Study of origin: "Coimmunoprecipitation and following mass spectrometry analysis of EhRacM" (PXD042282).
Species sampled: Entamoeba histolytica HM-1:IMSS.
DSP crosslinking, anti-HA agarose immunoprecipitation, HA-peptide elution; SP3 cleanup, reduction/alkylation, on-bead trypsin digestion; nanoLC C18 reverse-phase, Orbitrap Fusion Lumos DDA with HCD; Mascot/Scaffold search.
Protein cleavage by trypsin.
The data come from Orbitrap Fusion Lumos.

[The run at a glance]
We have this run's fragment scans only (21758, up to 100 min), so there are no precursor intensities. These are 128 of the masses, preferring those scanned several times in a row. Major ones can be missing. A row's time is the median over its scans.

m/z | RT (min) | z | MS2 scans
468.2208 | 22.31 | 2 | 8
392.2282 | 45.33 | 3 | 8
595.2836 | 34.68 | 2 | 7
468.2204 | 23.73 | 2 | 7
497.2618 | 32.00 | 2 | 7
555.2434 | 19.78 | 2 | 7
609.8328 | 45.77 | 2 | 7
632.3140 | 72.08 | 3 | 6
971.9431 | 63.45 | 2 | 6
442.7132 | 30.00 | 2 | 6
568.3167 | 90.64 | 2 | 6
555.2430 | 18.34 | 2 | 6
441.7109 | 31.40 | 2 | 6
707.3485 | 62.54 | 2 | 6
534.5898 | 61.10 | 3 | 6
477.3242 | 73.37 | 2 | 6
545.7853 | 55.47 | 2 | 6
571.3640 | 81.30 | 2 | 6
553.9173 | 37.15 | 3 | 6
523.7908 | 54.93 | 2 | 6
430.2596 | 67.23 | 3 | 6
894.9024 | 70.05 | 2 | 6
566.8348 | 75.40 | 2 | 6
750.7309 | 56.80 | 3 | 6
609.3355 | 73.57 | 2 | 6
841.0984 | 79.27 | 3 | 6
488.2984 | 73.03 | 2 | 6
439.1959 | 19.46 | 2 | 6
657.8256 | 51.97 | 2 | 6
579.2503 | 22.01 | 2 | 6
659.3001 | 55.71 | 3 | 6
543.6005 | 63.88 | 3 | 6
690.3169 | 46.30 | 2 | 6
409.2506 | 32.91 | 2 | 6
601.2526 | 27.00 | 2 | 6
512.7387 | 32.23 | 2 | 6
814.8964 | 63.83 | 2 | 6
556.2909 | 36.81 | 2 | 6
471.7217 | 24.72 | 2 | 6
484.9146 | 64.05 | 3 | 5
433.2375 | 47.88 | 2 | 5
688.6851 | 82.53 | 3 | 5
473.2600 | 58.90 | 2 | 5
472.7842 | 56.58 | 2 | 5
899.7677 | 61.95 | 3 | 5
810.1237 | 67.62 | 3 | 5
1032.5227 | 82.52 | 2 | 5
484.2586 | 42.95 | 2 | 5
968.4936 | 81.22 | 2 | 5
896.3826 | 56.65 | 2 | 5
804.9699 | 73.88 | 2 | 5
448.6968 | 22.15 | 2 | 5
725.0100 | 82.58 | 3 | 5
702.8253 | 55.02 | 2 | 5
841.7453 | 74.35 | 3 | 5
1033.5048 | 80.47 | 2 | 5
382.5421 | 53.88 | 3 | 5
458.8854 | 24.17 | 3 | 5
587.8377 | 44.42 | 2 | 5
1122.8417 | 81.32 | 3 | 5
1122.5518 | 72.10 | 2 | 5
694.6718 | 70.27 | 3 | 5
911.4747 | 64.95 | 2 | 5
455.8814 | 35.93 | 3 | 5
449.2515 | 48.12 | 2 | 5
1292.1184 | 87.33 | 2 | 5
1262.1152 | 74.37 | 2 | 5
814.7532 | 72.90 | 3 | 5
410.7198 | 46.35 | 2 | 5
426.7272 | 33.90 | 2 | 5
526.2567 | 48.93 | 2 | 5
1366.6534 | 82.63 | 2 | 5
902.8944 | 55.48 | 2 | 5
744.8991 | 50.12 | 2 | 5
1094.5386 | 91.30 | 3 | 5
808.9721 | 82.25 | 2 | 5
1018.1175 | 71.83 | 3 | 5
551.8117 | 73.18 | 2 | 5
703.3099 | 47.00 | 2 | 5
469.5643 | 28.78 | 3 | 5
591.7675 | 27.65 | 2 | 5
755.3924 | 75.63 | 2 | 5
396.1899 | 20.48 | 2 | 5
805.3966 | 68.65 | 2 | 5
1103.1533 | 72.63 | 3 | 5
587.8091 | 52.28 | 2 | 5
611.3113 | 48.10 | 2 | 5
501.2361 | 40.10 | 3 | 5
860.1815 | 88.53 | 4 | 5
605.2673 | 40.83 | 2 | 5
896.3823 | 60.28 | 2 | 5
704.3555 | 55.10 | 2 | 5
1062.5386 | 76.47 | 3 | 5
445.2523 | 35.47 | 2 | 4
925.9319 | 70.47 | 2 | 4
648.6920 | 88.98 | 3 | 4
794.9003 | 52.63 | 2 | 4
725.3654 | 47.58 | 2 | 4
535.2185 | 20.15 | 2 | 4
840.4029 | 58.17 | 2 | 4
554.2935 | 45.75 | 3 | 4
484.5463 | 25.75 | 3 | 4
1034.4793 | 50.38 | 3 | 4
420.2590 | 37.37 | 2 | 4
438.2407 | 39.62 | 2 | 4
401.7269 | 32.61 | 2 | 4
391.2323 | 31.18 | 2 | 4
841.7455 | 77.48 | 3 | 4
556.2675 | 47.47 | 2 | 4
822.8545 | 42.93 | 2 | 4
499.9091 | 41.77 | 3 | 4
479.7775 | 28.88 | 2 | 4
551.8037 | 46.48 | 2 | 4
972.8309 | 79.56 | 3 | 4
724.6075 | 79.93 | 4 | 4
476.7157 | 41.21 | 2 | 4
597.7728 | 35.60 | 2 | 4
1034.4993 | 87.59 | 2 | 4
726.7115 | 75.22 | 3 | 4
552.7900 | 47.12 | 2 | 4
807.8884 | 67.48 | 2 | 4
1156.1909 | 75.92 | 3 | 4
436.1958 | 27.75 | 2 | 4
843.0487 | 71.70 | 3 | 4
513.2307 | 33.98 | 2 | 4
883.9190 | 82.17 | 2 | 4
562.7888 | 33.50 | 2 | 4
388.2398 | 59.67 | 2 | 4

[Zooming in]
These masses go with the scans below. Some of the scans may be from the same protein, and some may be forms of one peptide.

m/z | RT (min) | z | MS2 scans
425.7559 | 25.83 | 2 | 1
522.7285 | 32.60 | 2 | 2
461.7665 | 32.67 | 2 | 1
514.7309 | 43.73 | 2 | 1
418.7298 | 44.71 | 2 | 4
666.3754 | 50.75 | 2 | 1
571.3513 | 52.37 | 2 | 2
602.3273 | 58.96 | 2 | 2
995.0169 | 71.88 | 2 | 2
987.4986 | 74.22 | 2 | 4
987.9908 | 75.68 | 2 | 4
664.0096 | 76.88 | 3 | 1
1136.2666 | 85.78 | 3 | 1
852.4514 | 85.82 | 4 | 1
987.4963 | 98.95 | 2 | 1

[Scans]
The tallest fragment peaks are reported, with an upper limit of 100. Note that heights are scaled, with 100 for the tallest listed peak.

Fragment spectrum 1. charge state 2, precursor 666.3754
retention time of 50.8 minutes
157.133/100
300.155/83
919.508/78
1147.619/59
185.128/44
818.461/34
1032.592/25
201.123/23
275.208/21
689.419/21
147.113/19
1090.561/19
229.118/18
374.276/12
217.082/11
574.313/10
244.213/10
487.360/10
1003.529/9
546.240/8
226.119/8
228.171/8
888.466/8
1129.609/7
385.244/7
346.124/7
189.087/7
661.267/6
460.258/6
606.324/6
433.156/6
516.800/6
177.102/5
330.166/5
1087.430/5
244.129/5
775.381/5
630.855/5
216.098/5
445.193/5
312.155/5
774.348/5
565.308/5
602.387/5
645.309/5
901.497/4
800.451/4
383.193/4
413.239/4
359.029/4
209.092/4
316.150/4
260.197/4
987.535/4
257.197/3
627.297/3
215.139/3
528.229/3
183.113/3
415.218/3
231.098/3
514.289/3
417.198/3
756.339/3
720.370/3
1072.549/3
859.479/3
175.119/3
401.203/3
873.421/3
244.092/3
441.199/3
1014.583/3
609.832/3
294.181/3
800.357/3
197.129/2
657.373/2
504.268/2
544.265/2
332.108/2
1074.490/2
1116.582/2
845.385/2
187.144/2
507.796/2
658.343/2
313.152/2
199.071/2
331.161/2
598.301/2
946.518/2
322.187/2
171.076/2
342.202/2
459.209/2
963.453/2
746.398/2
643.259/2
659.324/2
First choice: ALDLTESDIVKK, confident
Protein: 60S acidic ribosomal protein P0 (EHI_090400, B1N2Z3)
Assignments: 147.113 [y1], 275.208 [y2], 374.276 [y3], 487.360 [y4], 602.387 [y5], 689.419 [y6], 818.461 [y7], 919.508 [y8], 460.258 [y8 2+], 1032.592 [y9], 516.800 [y9 2+], 1147.619 [y10], 574.313 [y10 2+], 630.855 [y11 2+], 185.128 [b2], 300.155 [b3], 413.239 [b4], 514.289 [b5], 845.385 [b8], 257.197 [y2-H2O], 800.451 [y7-H2O], 901.497 [y8-H2O], 1014.583 [y9-H2O], 507.796 [y9-H2O 2+], 1129.609 [y10-H2O], 565.308 [y10-H2O 2+], 157.133 [a2], 385.244 [a4], 657.373 [precursor-H2O 2+], 187.144 [internal-LT-CO], 189.087 [internal-ES-CO], 197.129 [internal-LT-H2O], 199.071 [internal-ES-H2O], 201.123 [internal-LD-CO], 215.139 [internal-LT], 217.082 [internal-ES], 228.171 [internal-VK], 229.118 [internal-LD], 231.098 [internal-TE], 312.155 [internal-DLT-H2O], 316.150 [internal-SDI], 330.166 [internal-DLT], 332.108 [internal-ESD], 342.202 [internal-LDL], 415.218 [internal-SDIV], 433.156 [internal-TESD], 445.193 [internal-ESDI], 459.209 [internal-DLTE]
Probably co-isolated: DKSGSLELDELK/2 at m/z 667.35, with 244.129 [b2], 260.197 [y2], 331.161 [b3], 504.268 [y4], 746.398 [y6], 859.479 [y7], 1003.529 [y9], 1074.490 [b10], 1090.561 [y10]

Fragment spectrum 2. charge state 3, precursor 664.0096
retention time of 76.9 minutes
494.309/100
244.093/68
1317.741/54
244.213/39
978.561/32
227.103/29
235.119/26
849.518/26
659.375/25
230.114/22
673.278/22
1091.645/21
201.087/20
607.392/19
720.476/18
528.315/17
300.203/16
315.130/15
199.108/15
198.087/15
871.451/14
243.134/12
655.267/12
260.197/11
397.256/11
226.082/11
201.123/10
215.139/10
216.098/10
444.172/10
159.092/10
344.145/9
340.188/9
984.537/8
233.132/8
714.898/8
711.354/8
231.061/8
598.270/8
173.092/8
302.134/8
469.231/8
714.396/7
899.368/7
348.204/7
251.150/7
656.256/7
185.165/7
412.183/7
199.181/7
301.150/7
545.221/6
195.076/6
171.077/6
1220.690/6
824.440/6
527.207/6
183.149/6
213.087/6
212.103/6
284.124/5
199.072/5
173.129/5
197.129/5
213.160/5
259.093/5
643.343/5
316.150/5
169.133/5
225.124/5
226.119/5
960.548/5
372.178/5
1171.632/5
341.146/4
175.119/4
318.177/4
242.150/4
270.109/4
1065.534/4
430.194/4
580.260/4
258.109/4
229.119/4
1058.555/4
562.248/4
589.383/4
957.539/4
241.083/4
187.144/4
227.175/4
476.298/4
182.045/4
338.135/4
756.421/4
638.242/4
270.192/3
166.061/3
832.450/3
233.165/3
First choice: N(+0.98)QAETQPELEELLPHIK, fairly confident
Protein: 60S acidic ribosomal protein P0 (EHI_090400, B1N2Z3)
Assignments: 260.197 [y2], 397.256 [y3], 494.309 [y4], 607.392 [y5], 720.476 [y6], 849.518 [y7], 978.561 [y8], 1091.645 [y9], 1220.690 [y10], 1317.741 [y11], 659.375 [y11 2+], 244.093 [b2], 315.130 [b3], 444.172 [b4], 545.221 [b5], 673.278 [b6], 899.368 [b8], 476.298 [y4-H2O], 960.548 [y8-H2O], 714.396 [y12-H2O 2+], 226.082 [b2-H2O], 527.207 [b5-H2O], 655.267 [b6-H2O], 656.256 [b6-NH3], 216.098 [a2], 173.092 [internal-AE-CO], 199.108 [internal-PE-CO], 199.181 [internal-LL-CO], 201.087 [internal-AE], 212.103 [internal-TQ-H2O], 215.139 [internal-EL-CO], 225.124 [internal-EL-H2O], 226.119 [internal-QP], 227.103 [internal-PE], 227.175 [internal-LL], 230.114 [internal-TQ], 235.119 [internal-PH], 241.083 [internal-EE-H2O], 243.134 [internal-EL], 251.150 [internal-HI], 259.093 [internal-EE], 284.124 [internal-AET-H2O], 302.134 [internal-AET], 340.188 [internal-PEL], 348.204 [internal-LPH], 372.178 [internal-ELE], 430.194 [internal-QAET], 469.231 [internal-PELE], 598.270 [internal-PELEE], 711.354 [internal-PELEEL], 714.898 [y12-H2O 2+ 13C]

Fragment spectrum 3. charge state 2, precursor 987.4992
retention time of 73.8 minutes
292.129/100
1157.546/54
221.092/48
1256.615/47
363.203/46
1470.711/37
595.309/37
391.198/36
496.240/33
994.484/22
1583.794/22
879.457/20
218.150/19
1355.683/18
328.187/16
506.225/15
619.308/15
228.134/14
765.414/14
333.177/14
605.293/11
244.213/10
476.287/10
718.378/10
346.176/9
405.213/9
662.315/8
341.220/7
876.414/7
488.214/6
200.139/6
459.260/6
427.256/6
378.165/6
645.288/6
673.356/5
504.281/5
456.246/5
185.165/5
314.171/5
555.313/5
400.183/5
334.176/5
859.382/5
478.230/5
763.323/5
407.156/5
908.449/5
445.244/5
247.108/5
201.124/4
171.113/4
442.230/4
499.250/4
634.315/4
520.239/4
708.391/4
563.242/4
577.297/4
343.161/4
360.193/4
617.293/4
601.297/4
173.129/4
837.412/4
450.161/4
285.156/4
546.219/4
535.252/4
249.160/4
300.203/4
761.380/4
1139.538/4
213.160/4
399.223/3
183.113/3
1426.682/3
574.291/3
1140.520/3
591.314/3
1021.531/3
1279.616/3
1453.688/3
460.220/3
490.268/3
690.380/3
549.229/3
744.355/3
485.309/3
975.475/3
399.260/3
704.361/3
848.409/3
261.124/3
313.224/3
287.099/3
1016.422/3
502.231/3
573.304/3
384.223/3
First choice: YGAVIDVVYDNGIVYDAK, confident
Protein: 60S acidic ribosomal protein P0 (EHI_090400, B1N2Z3)
Assignments: 218.150 [y2], 333.177 [y3], 496.240 [y4], 595.309 [y5], 708.391 [y6], 765.414 [y7], 879.457 [y8], 994.484 [y9], 1157.546 [y10], 1256.615 [y11], 1355.683 [y12], 1470.711 [y13], 1583.794 [y14], 221.092 [b2], 292.129 [b3], 391.198 [b4], 504.281 [b5], 619.308 [b6], 718.378 [b7], 200.139 [y2-H2O], 201.124 [y2-NH3], 478.230 [y4-H2O], 577.297 [y5-H2O], 690.380 [y6-H2O], 1139.538 [y10-H2O], 1140.520 [y10-NH3], 1453.688 [y13-NH3], 601.297 [b6-H2O], 363.203 [a4], 476.287 [a5], 591.314 [a6], 171.113 [internal-AV], 185.165 [internal-VI-CO], 213.160 [internal-VI], 228.134 [internal-GAV], 285.156 [internal-NGI], 287.099 [internal-DNG], 314.171 [internal-DVV], 328.187 [internal-VID], 341.220 [internal-GAVI], 378.165 [internal-VYD], 384.223 [internal-NGIV], 399.223 [internal-AVID], 400.183 [internal-DNGI], 427.256 [internal-VIDV], 450.161 [internal-YDNG]

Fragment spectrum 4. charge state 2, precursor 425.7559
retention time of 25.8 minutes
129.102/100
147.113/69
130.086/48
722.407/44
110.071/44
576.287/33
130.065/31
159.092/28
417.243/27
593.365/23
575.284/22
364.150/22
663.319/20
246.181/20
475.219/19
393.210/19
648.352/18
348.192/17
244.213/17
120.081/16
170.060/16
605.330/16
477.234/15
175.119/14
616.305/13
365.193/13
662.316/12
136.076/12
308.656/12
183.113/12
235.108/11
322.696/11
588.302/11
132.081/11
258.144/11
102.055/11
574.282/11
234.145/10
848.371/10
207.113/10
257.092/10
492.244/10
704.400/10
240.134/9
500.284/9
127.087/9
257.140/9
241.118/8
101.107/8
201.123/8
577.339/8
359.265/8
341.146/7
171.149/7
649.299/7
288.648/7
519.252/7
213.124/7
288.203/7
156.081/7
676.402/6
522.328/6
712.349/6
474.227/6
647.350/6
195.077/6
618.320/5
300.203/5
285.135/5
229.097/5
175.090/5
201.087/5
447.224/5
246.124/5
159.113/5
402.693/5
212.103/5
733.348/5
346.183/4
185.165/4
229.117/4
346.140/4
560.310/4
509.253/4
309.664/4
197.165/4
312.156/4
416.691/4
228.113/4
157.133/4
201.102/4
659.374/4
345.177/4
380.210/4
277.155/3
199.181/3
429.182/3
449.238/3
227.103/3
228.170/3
First choice: KEAYLVK, confident
Protein: 60S acidic ribosomal protein P0 (EHI_090400, B1N2Z3)
Assignments: 147.113 [y1], 246.181 [y2], 359.265 [y3], 522.328 [y4], 593.365 [y5], 722.407 [y6], 258.144 [b2], 492.244 [b4], 605.330 [b5], 704.400 [b6], 129.102 [y1-H2O], 130.086 [y1-NH3], 228.170 [y2-H2O], 240.134 [b2-H2O], 241.118 [b2-NH3], 312.156 [b3-NH3], 475.219 [b4-NH3], 588.302 [b5-NH3], 101.107 [a1], 676.402 [a6], 417.243 [precursor-NH3 2+], 346.140 [internal-EAY-H2O], 348.192 [internal-AYL], 364.150 [internal-EAY], 477.234 [internal-EAYL], 102.055 [immonium E], 136.076 [immonium Y]

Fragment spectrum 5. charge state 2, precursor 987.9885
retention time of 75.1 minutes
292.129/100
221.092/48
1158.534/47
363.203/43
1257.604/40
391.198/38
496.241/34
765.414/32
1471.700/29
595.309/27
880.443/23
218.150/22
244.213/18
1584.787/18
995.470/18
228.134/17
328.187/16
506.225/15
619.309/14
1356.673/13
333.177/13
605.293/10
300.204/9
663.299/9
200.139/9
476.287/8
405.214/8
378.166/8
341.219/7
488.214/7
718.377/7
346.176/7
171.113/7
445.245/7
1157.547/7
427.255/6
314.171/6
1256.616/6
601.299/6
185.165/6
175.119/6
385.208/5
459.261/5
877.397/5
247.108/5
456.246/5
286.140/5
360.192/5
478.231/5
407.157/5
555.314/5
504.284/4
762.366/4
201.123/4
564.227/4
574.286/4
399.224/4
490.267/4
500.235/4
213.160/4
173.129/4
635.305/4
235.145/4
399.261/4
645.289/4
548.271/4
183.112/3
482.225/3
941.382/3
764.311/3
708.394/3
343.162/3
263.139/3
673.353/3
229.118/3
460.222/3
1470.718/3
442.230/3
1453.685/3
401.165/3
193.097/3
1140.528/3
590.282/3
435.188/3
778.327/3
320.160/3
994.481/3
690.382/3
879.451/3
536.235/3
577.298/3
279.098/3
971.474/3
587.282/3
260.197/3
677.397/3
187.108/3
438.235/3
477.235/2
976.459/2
Compared with scan 3, this peptide measures about 0.98 Da heavier. Shared peaks include that scan's b6, b7, y2, y3, y4, y5, y6 and y7. Shifted by that mass: that scan's y8 to 880.443, y9 to 995.470, y10 to 1158.534, y11 to 1257.604, y12 to 1356.673.
First choice: YGAVIDVVYDN(+0.98)GIVYDAK, confident
Protein: 60S acidic ribosomal protein P0 (EHI_090400, B1N2Z3)
Assignments: 218.150 [y2], 333.177 [y3], 496.241 [y4], 595.309 [y5], 708.394 [y6], 765.414 [y7], 880.443 [y8], 995.470 [y9], 1158.534 [y10], 1257.604 [y11], 1356.673 [y12], 1471.700 [y13], 1584.787 [y14], 221.092 [b2], 292.129 [b3], 391.198 [b4], 504.284 [b5], 619.309 [b6], 718.377 [b7], 200.139 [y2-H2O], 201.123 [y2-NH3], 478.231 [y4-H2O], 577.298 [y5-H2O], 690.382 [y6-H2O], 1140.528 [y10-H2O], 1453.685 [y13-H2O], 601.299 [b6-H2O], 193.097 [a2], 363.203 [a4], 476.287 [a5], 171.113 [internal-AV], 185.165 [internal-VI-CO], 213.160 [internal-VI], 228.134 [internal-GAV], 229.118 [internal-ID], 235.145 [internal-VY-CO], 263.139 [internal-VY], 279.098 [internal-YD], 286.140 [internal-N(+0.98)GI], 314.171 [internal-DVV], 328.187 [internal-VID], 341.219 [internal-GAVI], 378.166 [internal-VYD], 385.208 [internal-N(+0.98)GIV], 399.224 [internal-AVID], 401.165 [internal-DN(+0.98)GI], 427.255 [internal-VIDV], 477.235 [internal-DVVY]

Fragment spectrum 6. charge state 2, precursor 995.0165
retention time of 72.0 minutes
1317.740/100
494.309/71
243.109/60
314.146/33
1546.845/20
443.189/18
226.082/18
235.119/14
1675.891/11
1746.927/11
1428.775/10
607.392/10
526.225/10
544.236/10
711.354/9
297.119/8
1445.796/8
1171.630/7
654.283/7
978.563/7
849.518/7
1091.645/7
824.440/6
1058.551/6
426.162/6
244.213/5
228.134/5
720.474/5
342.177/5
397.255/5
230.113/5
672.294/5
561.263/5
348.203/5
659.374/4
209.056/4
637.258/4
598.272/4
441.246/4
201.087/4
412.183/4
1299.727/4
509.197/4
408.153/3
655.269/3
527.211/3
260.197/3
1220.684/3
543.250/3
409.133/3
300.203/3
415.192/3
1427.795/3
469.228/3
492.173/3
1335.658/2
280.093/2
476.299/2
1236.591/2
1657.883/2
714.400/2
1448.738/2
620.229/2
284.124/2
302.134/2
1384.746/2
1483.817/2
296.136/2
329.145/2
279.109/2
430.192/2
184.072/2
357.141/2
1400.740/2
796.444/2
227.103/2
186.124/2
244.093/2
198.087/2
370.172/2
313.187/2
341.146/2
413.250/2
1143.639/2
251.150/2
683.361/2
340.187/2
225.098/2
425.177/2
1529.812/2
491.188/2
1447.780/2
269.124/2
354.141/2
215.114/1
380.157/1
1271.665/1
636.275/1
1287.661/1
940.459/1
Compared with scan 2, this peptide measures about 0.99 Da lighter. The peaks in common include scan 2's y5, y6, y7, y8, y9, y10, y11 and y11 2+. Shifted by that mass: that scan's b2 to 243.109, b3 to 314.146, b4 to 443.189, b5 to 544.236, b6 to 672.294.
First choice: NQAETQPELEELLPHIK, confident
Protein: 60S acidic ribosomal protein P0 (EHI_090400, B1N2Z3)
Assignments: 260.197 [y2], 397.255 [y3], 494.309 [y4], 607.392 [y5], 720.474 [y6], 849.518 [y7], 978.563 [y8], 1091.645 [y9], 1220.684 [y10], 1317.740 [y11], 659.374 [y11 2+], 1445.796 [y12], 1546.845 [y13], 1675.891 [y14], 1746.927 [y15], 243.109 [b2], 314.146 [b3], 443.189 [b4], 544.236 [b5], 672.294 [b6], 476.299 [y4-H2O], 1299.727 [y11-H2O], 1427.795 [y12-H2O], 1428.775 [y12-NH3], 714.400 [y12-H2O 2+], 1529.812 [y13-NH3], 1657.883 [y14-H2O], 225.098 [b2-H2O], 226.082 [b2-NH3], 296.136 [b3-H2O], 297.119 [b3-NH3], 425.177 [b4-H2O], 426.162 [b4-NH3], 526.225 [b5-H2O], 527.211 [b5-NH3], 654.283 [b6-H2O], 655.269 [b6-NH3], 215.114 [a2], 415.192 [a4], 201.087 [internal-AE], 227.103 [internal-PE], 230.113 [internal-TQ], 235.119 [internal-PH], 251.150 [internal-HI], 284.124 [internal-AET-H2O], 302.134 [internal-AET], 329.145 [internal-QAE], 340.187 [internal-PEL], 348.203 [internal-LPH], 430.192 [internal-QAET], 469.228 [internal-PELE], 598.272 [internal-PELEE], 711.354 [internal-PELEEL]

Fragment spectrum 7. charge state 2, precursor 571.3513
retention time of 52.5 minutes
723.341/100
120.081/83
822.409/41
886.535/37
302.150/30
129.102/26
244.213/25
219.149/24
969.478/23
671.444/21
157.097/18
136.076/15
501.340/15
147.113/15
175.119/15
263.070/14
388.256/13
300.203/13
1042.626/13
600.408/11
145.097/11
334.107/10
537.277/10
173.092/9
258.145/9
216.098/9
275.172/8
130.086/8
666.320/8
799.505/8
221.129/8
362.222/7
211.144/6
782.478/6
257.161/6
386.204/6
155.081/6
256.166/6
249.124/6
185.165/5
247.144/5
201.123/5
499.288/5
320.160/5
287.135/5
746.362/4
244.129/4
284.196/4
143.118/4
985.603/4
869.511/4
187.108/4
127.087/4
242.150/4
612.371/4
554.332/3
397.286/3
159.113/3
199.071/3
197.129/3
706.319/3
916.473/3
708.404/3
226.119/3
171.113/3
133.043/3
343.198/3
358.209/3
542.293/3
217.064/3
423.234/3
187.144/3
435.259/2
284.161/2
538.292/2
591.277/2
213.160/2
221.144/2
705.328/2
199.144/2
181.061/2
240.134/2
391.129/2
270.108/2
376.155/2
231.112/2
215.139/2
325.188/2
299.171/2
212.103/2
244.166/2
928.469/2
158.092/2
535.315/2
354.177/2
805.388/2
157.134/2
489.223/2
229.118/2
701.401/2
First choice: VGVSQAVLLQK, confident
Protein: 60S acidic ribosomal protein P0 (EHI_090400, B1N2Z3)
Assignments: 147.113 [y1], 275.172 [y2], 388.256 [y3], 501.340 [y4], 600.408 [y5], 671.444 [y6], 799.505 [y7], 886.535 [y8], 985.603 [y9], 1042.626 [y10], 157.097 [b2], 256.166 [b3], 343.198 [b4], 542.293 [b6], 130.086 [y1-NH3], 257.161 [y2-H2O], 258.145 [y2-NH3], 782.478 [y7-NH3], 869.511 [y8-NH3], 435.259 [y8-NH3 2+], 325.188 [b4-H2O], 129.102 [a2], 226.119 [internal-GVS-H2O], 244.129 [internal-GVS], 284.196 [internal-AVL], 287.135 [internal-SQA], 299.171 [internal-QAV], 386.204 [internal-VSQA]
Probably co-isolated: ATFVGENFTR/2 at m/z 571.29, with 173.092 [b2], 175.119 [y1], 320.160 [b3], 423.234 [y3], 537.277 [y4], 666.320 [y5], 723.341 [y6], 822.409 [y7], 969.478 [y8]

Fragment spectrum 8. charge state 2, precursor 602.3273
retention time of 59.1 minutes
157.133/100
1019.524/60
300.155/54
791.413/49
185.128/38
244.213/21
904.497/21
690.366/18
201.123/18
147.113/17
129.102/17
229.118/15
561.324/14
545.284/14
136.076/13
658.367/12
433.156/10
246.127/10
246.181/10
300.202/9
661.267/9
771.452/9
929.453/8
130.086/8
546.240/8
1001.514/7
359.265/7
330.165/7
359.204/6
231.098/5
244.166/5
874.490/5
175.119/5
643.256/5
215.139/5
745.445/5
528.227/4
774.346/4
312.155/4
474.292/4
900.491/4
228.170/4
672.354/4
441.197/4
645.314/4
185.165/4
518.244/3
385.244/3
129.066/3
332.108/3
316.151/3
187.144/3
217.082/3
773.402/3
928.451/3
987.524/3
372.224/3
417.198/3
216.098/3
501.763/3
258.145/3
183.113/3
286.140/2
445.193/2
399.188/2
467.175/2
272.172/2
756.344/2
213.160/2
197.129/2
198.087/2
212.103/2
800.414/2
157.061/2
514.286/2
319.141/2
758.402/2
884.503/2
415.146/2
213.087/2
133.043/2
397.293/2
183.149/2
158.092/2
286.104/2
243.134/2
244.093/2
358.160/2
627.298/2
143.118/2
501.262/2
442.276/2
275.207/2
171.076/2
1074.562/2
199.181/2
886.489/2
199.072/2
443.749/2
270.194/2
Against scan 1, the neutral mass is about 128.10 Da lighter. Recurring here: that scan's b2, b3, b5 and y1. Moved by the same mass: that scan's y3 to 246.181 (y2 here), y4 to 359.265 (y3 here), y5 to 474.292 (y4 here), y6 to 561.324 (y5 here), y7 to 690.366 (y6 here).
First choice: ALDLTESDIVK, confident
Protein: 60S acidic ribosomal protein P0 (EHI_090400, B1N2Z3)
Assignments: 147.113 [y1], 246.181 [y2], 359.265 [y3], 474.292 [y4], 561.324 [y5], 690.366 [y6], 791.413 [y7], 904.497 [y8], 1019.524 [y9], 185.128 [b2], 300.155 [b3], 514.286 [b5], 129.102 [y1-H2O], 130.086 [y1-NH3], 228.170 [y2-H2O], 672.354 [y6-H2O], 773.402 [y7-H2O], 886.489 [y8-H2O], 443.749 [y8-H2O 2+], 1001.514 [y9-H2O], 501.262 [y9-H2O 2+], 157.133 [a2], 185.165 [internal-IV-CO], 187.144 [internal-LT-CO], 197.129 [internal-LT-H2O], 199.072 [internal-ES-H2O], 201.123 [internal-LD-CO], 213.087 [internal-TE-H2O], 213.160 [internal-IV], 215.139 [internal-LT], 217.082 [internal-ES], 229.118 [internal-LD], 231.098 [internal-TE], 312.155 [internal-DLT-H2O], 316.151 [internal-SDI], 330.165 [internal-DLT], 332.108 [internal-ESD], 433.156 [internal-TESD], 445.193 [internal-ESDI]

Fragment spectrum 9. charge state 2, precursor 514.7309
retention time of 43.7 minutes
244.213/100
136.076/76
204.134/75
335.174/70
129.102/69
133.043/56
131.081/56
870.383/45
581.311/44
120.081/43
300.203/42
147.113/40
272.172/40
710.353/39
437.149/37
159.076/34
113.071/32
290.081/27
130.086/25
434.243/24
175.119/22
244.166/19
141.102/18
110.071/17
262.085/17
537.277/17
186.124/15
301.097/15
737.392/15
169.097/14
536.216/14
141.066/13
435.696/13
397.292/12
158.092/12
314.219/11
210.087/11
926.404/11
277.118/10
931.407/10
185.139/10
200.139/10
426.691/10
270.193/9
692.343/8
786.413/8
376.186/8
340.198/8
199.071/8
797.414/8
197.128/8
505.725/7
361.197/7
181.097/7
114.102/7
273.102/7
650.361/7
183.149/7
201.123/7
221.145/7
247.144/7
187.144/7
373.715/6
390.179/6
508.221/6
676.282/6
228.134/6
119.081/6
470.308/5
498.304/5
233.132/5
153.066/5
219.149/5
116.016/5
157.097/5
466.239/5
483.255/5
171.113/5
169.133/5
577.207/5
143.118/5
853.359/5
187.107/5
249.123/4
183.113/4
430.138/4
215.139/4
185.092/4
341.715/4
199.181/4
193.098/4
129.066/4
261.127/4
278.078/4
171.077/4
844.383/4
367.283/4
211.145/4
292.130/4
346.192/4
First choice: GTC(+57.02)EFVMGK, confident
Protein: 60S acidic ribosomal protein P0 (EHI_090400, B1N2Z3)
Assignments: 147.113 [y1], 204.134 [y2], 335.174 [y3], 434.243 [y4], 581.311 [y5], 710.353 [y6], 870.383 [y7], 435.696 [y7 2+], 159.076 [b2], 129.102 [y1-H2O], 130.086 [y1-NH3], 186.124 [y2-H2O], 187.107 [y2-NH3], 692.343 [y6-H2O], 853.359 [y7-NH3], 426.691 [y7-H2O 2+], 141.066 [b2-H2O], 301.097 [b3-H2O], 430.138 [b4-H2O], 577.207 [b5-H2O], 676.282 [b6-H2O], 131.081 [a2], 505.725 [precursor-H2O 2+], 376.186 [internal-EFV], 437.149 [internal-C(+57.02)EF], 536.216 [internal-C(+57.02)EFV], 120.081 [immonium F], 133.043 [immonium C(cam)]

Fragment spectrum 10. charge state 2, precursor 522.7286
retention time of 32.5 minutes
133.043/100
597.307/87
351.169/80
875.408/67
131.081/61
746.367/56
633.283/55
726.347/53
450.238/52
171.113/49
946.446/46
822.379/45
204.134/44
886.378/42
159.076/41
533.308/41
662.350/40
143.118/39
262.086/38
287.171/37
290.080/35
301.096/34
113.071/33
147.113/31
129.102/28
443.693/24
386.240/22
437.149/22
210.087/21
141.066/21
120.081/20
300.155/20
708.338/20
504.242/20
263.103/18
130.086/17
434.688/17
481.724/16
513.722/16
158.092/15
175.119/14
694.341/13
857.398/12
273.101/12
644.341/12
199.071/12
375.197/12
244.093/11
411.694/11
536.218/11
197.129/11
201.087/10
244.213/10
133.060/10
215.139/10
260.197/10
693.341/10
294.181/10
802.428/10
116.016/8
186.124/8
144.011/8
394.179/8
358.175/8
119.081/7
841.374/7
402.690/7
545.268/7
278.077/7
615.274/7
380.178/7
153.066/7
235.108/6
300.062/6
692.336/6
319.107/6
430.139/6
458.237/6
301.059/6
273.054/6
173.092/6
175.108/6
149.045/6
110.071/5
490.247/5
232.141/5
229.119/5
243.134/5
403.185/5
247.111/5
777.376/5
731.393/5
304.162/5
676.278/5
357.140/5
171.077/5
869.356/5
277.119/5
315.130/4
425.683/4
Relative to scan 9, this peptide measures about 16.00 Da heavier. Recurring here: scan 9's b2, y1 and y2. Shifted by that mass: scan 9's y3 to 351.169, y4 to 450.238, y5 to 597.307, y6 to 726.347, y7 to 886.378.
First choice: GTC(+57.02)EFVM(+15.99)GK, confident
Protein: 60S acidic ribosomal protein P0 (EHI_090400, B1N2Z3)
Assignments: 147.113 [y1], 204.134 [y2], 351.169 [y3], 450.238 [y4], 597.307 [y5], 726.347 [y6], 886.378 [y7], 443.693 [y7 2+], 159.076 [b2], 319.107 [b3], 129.102 [y1-H2O], 130.086 [y1-NH3], 186.124 [y2-H2O], 287.171 [y3-CH4SO], 386.240 [y4-CH4SO], 533.308 [y5-CH4SO], 662.350 [y6-CH4SO], 708.338 [y6-H2O], 822.379 [y7-CH4SO], 869.356 [y7-NH3], 411.694 [y7-CH4SO 2+], 434.688 [y7-H2O 2+], 141.066 [b2-H2O], 301.096 [b3-H2O], 430.139 [b4-H2O], 676.278 [b6-H2O], 131.081 [a2], 513.722 [precursor-H2O 2+], 394.179 [internal-FVM(+15.99)], 437.149 [internal-C(+57.02)EF], 536.218 [internal-C(+57.02)EFV], 120.081 [immonium F], 133.043 [immonium C(cam)]
Probably co-isolated: VAEIEEAER/2 at m/z 523.26, with 171.113 [b2], 175.119 [y1], 300.155 [b3], 304.162 [y2], 375.197 [y3], 504.242 [y4], 633.283 [y5], 746.367 [y6], 875.408 [y7], 946.446 [y8]

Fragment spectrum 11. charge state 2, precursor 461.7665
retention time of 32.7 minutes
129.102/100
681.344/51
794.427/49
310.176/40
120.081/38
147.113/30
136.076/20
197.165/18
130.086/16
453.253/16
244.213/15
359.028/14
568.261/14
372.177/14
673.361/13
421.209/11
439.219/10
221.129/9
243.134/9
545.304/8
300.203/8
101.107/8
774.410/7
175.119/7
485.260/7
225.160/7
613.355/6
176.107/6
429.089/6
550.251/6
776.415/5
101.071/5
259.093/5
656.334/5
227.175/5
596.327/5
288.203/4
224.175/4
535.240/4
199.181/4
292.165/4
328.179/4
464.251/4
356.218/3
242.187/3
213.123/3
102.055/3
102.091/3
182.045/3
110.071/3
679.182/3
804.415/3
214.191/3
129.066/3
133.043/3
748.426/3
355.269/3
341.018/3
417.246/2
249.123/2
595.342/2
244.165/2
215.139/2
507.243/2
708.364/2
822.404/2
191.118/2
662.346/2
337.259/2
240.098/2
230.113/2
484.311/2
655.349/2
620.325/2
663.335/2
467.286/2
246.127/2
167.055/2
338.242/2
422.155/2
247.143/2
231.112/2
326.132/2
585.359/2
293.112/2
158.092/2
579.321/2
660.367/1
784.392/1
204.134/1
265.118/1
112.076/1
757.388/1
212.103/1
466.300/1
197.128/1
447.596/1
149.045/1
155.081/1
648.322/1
First choice: KLLEEYK, confident
Protein: 60S acidic ribosomal protein P0 (EHI_090400, B1N2Z3)
Assignments: 147.113 [y1], 310.176 [y2], 439.219 [y3], 568.261 [y4], 681.344 [y5], 794.427 [y6], 242.187 [b2], 355.269 [b3], 484.311 [b4], 613.355 [b5], 776.415 [b6], 129.102 [y1-H2O], 130.086 [y1-NH3], 292.165 [y2-H2O], 421.209 [y3-H2O], 550.251 [y4-H2O], 663.335 [y5-H2O], 224.175 [b2-H2O], 225.160 [b2-NH3], 337.259 [b3-H2O], 338.242 [b3-NH3], 466.300 [b4-H2O], 467.286 [b4-NH3], 595.342 [b5-H2O], 596.327 [b5-NH3], 101.107 [a1], 214.191 [a2], 585.359 [a5], 748.426 [a6], 453.253 [precursor-NH3 2+], 199.181 [internal-LL-CO], 215.139 [internal-LE-CO], 227.175 [internal-LL], 243.134 [internal-LE], 259.093 [internal-EE], 265.118 [internal-EY-CO], 293.112 [internal-EY], 356.218 [internal-LLE], 372.177 [internal-LEE], 422.155 [internal-EEY], 485.260 [internal-LLEE], 535.240 [internal-LEEY], 102.055 [immonium E], 136.076 [immonium Y]

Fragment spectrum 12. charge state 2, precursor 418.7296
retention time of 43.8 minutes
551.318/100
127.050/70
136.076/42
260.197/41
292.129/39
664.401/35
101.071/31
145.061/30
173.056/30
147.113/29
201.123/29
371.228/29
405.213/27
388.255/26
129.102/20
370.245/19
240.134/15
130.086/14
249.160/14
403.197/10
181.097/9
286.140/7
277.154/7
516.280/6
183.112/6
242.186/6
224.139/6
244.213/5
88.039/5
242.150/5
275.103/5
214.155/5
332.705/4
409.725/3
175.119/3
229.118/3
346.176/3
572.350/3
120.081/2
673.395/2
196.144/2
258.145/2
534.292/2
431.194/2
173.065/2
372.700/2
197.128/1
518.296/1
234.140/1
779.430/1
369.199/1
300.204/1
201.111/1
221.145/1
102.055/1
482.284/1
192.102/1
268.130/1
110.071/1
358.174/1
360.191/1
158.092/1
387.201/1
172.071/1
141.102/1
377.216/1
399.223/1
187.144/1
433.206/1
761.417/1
First choice: GDLYQLK, confident
Protein: 60S acidic ribosomal protein P0 (EHI_090400, B1N2Z3)
Assignments: 147.113 [y1], 260.197 [y2], 388.255 [y3], 551.318 [y4], 664.401 [y5], 332.705 [y5 2+], 779.430 [y6], 173.056 [b2], 286.140 [b3], 129.102 [y1-H2O], 130.086 [y1-NH3], 242.186 [y2-H2O], 370.245 [y3-H2O], 371.228 [y3-NH3], 534.292 [y4-NH3], 761.417 [y6-H2O], 268.130 [b3-H2O], 431.194 [b4-H2O], 145.061 [a2], 258.145 [a3], 409.725 [precursor-H2O 2+], 201.123 [internal-DL-CO], 214.155 [internal-QL-CO], 229.118 [internal-DL], 242.150 [internal-QL], 249.160 [internal-LY-CO], 277.154 [internal-LY], 292.129 [internal-YQ], 405.213 [internal-LYQ], 518.296 [internal-LYQL], 88.039 [immonium D], 101.071 [immonium Q], 136.076 [immonium Y]

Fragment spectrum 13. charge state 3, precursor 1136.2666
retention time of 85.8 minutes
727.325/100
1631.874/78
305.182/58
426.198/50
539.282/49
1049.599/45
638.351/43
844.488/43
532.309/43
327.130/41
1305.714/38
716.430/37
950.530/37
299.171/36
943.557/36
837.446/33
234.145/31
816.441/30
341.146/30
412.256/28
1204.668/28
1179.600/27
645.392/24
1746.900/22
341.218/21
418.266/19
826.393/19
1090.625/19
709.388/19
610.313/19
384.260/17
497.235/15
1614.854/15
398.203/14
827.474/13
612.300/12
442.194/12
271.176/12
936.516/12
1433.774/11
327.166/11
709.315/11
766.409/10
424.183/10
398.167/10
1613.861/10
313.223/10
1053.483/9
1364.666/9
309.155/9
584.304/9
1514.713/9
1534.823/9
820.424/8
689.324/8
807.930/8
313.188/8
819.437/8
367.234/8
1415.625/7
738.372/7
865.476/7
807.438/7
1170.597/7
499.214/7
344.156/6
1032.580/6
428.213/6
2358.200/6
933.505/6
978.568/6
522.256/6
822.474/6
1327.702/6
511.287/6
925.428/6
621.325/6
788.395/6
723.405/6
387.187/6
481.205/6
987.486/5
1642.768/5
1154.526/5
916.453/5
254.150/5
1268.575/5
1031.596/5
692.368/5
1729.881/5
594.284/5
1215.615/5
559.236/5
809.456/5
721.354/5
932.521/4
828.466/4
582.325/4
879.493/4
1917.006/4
First choice: AGVIAPNDVIVPAGDTGLDPTQTNFVQALNIASK, confident
Protein: 60S acidic ribosomal protein P0 (EHI_090400, B1N2Z3)
Assignments: 234.145 [y2], 305.182 [y3], 418.266 [y4], 532.309 [y5], 645.392 [y6], 716.430 [y7], 844.488 [y8], 943.557 [y9], 1090.625 [y10], 1204.668 [y11], 1305.714 [y12], 1433.774 [y13], 1534.823 [y14], 1631.874 [y15], 816.441 [y15 2+], 1746.900 [y16], 1917.006 [y18], 2358.200 [y23], 1179.600 [y23 2+], 341.218 [b4], 412.256 [b5], 738.372 [b8], 837.446 [b9], 950.530 [b10], 1049.599 [b11], 1613.861 [y15-H2O], 1614.854 [y15-NH3], 807.438 [y15-H2O 2+], 807.930 [y15-NH3 2+], 1729.881 [y16-NH3], 1170.597 [y23-H2O 2+], 721.354 [b8-NH3], 819.437 [b9-H2O], 820.424 [b9-NH3], 932.521 [b10-H2O], 933.505 [b10-NH3], 1031.596 [b11-H2O], 1032.580 [b11-NH3], 313.223 [a4], 384.260 [a5], 809.456 [a9], 299.171 [internal-VQA], 309.155 [internal-PTQ-H2O], 313.188 [internal-QAL], 327.130 [internal-PND], 327.166 [internal-PTQ], 341.146 [internal-PAGD], 344.156 [internal-QTN], 387.187 [internal-DTGL], 398.167 [internal-APND], 426.198 [internal-PNDV], 428.213 [internal-PTQT], 442.194 [internal-DPTQ], 499.214 [internal-PAGDTG], 539.282 [internal-PNDVI], 638.351 [internal-PNDVIV], 689.324 [internal-PTQTNF]

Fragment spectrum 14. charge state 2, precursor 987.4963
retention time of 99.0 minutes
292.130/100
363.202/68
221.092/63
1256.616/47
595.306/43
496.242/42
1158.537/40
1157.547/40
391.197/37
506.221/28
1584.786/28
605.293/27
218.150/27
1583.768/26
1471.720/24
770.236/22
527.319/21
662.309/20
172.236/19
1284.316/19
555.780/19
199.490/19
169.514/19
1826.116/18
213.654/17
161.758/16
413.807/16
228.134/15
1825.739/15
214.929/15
The same precursor as scan 3, but 25 min later. Recurring here: scan 3's b2, b3, b4, y2, y4, y5, y10 and y11.
First choice: YGAVIDVVYDNGIVYDAK, fairly confident
Protein: 60S acidic ribosomal protein P0 (EHI_090400, B1N2Z3)
Assignments: 218.150 [y2], 496.242 [y4], 595.306 [y5], 1157.547 [y10], 1256.616 [y11], 221.092 [b2], 292.130 [b3], 391.197 [b4], 363.202 [a4], 228.134 [internal-GAV]

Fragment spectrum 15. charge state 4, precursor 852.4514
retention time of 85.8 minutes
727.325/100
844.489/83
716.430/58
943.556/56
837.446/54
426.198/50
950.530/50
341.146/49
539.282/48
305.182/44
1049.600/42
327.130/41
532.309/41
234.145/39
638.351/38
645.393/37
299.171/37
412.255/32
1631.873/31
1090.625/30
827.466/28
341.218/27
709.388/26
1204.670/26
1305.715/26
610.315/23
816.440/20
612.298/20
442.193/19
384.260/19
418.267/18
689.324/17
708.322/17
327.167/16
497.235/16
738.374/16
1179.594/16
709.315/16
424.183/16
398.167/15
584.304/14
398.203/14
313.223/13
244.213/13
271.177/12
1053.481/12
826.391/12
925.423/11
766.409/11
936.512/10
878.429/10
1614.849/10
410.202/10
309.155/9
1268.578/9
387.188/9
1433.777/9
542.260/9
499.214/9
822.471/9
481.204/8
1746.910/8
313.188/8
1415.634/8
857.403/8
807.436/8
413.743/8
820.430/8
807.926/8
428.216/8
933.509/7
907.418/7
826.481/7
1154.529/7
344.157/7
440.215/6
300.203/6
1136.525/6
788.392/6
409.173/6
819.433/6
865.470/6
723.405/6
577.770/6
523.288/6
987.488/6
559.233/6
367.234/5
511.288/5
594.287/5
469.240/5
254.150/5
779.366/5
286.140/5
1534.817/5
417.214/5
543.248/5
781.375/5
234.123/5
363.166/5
Same neutral mass as scan 13, at another charge and at about the same time. Shared peaks include that scan's y11, y12, y13, y14, y15, y15 2+, y16 and y23 2+.
First choice: AGVIAPNDVIVPAGDTGLDPTQTNFVQALNIASK, confident
Protein: 60S acidic ribosomal protein P0 (EHI_090400, B1N2Z3)
Assignments: 234.145 [y2], 305.182 [y3], 418.267 [y4], 532.309 [y5], 645.393 [y6], 716.430 [y7], 844.489 [y8], 943.556 [y9], 1090.625 [y10], 1204.670 [y11], 1305.715 [y12], 1433.777 [y13], 1534.817 [y14], 1631.873 [y15], 816.440 [y15 2+], 1746.910 [y16], 1179.594 [y23 2+], 341.218 [b4], 412.255 [b5], 738.374 [b8], 837.446 [b9], 950.530 [b10], 1049.600 [b11], 826.481 [y8-H2O], 827.466 [y8-NH3], 413.743 [y8-H2O 2+], 1614.849 [y15-NH3], 807.436 [y15-H2O 2+], 807.926 [y15-NH3 2+], 819.433 [b9-H2O], 933.509 [b10-NH3], 313.223 [a4], 384.260 [a5], 286.140 [internal-GLD], 299.171 [internal-VQA], 309.155 [internal-PTQ-H2O], 313.188 [internal-QAL], 327.130 [internal-PND], 327.167 [internal-PTQ], 341.146 [internal-PAGD], 344.157 [internal-QTN], 363.166 [internal-TNF], 387.188 [internal-DTGL], 398.167 [internal-APND], 426.198 [internal-PNDV], 428.216 [internal-PTQT], 442.193 [internal-DPTQ], 499.214 [internal-PAGDTG], 539.282 [internal-PNDVI], 542.260 [internal-PTQTN], 638.351 [internal-PNDVIV], 689.324 [internal-PTQTNF]

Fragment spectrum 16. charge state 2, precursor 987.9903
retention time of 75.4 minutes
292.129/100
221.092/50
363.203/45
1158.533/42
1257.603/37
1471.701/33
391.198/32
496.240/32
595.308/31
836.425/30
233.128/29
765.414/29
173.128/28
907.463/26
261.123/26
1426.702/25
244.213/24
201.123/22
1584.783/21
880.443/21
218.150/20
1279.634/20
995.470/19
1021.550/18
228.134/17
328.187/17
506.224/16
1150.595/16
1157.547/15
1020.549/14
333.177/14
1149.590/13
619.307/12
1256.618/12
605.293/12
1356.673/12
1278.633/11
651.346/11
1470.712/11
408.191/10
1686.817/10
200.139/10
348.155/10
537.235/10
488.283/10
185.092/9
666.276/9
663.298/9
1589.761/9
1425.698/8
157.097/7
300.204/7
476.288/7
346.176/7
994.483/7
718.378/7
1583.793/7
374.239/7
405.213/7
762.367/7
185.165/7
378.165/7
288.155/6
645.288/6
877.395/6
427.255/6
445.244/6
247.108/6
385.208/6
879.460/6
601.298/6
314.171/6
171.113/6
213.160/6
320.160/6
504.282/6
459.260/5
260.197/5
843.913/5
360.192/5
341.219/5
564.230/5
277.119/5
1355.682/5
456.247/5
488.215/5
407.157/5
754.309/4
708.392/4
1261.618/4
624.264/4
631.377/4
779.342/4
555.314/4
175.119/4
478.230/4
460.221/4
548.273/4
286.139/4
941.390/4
The same precursor as scan 5 and at about the same time. Shared peaks include scan 5's y7, y8, y9, y10, y11, y12, y13 and y14.
First choice: YGAVIDVVYDN(+0.98)GIVYDAK, confident
Protein: 60S acidic ribosomal protein P0 (EHI_090400, B1N2Z3)
Assignments: 218.150 [y2], 333.177 [y3], 496.240 [y4], 595.308 [y5], 708.392 [y6], 765.414 [y7], 880.443 [y8], 995.470 [y9], 1158.533 [y10], 1257.603 [y11], 1356.673 [y12], 1471.701 [y13], 1584.783 [y14], 221.092 [b2], 292.129 [b3], 391.198 [b4], 504.282 [b5], 619.307 [b6], 718.378 [b7], 200.139 [y2-H2O], 201.123 [y2-NH3], 478.230 [y4-H2O], 601.298 [b6-H2O], 363.203 [a4], 476.288 [a5], 171.113 [internal-AV], 185.165 [internal-VI-CO], 213.160 [internal-VI], 228.134 [internal-GAV], 286.139 [internal-N(+0.98)GI], 314.171 [internal-DVV], 328.187 [internal-VID], 341.219 [internal-GAVI], 378.165 [internal-VYD], 385.208 [internal-N(+0.98)GIV], 427.255 [internal-VIDV]

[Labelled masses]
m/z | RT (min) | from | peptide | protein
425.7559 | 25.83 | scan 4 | KEAYLVK | 60S acidic ribosomal protein P0 (B1N2Z3)
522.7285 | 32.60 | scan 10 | GTC(+57.02)EFVM(+15.99)GK | 60S acidic ribosomal protein P0 (B1N2Z3)
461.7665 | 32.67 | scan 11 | KLLEEYK | 60S acidic ribosomal protein P0 (B1N2Z3)
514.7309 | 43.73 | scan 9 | GTC(+57.02)EFVMGK | 60S acidic ribosomal protein P0 (B1N2Z3)
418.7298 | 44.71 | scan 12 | GDLYQLK | 60S acidic ribosomal protein P0 (B1N2Z3)
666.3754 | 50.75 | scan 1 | ALDLTESDIVKK | 60S acidic ribosomal protein P0 (B1N2Z3)
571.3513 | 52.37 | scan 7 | VGVSQAVLLQK | 60S acidic ribosomal protein P0 (B1N2Z3)
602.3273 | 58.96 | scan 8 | ALDLTESDIVK | 60S acidic ribosomal protein P0 (B1N2Z3)
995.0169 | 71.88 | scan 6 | NQAETQPELEELLPHIK | 60S acidic ribosomal protein P0 (B1N2Z3)
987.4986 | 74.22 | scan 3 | YGAVIDVVYDNGIVYDAK | 60S acidic ribosomal protein P0 (B1N2Z3)
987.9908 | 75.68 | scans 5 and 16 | YGAVIDVVYDN(+0.98)GIVYDAK | 60S acidic ribosomal protein P0 (B1N2Z3)
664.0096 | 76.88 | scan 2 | N(+0.98)QAETQPELEELLPHIK | 60S acidic ribosomal protein P0 (B1N2Z3)
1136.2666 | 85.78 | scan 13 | AGVIAPNDVIVPAGDTGLDPTQTNFVQALNIASK | 60S acidic ribosomal protein P0 (B1N2Z3)
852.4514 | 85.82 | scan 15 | AGVIAPNDVIVPAGDTGLDPTQTNFVQALNIASK | 60S acidic ribosomal protein P0 (B1N2Z3)
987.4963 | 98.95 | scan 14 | YGAVIDVVYDNGIVYDAK | 60S acidic ribosomal protein P0 (B1N2Z3)

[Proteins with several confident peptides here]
- Scans 1, 2, 3, 4, 5, 6, 7, 8, 9, 10, 11, 12, 13, 14, 15 and 16: 10 peptides of 60S acidic ribosomal protein P0 (EHI_090400, B1N2Z3). These scans cover residues 17-23, 26-32, 56-64, 74-90, 100-106, 120-153, 174-184 and 192-221 of its 316 residues.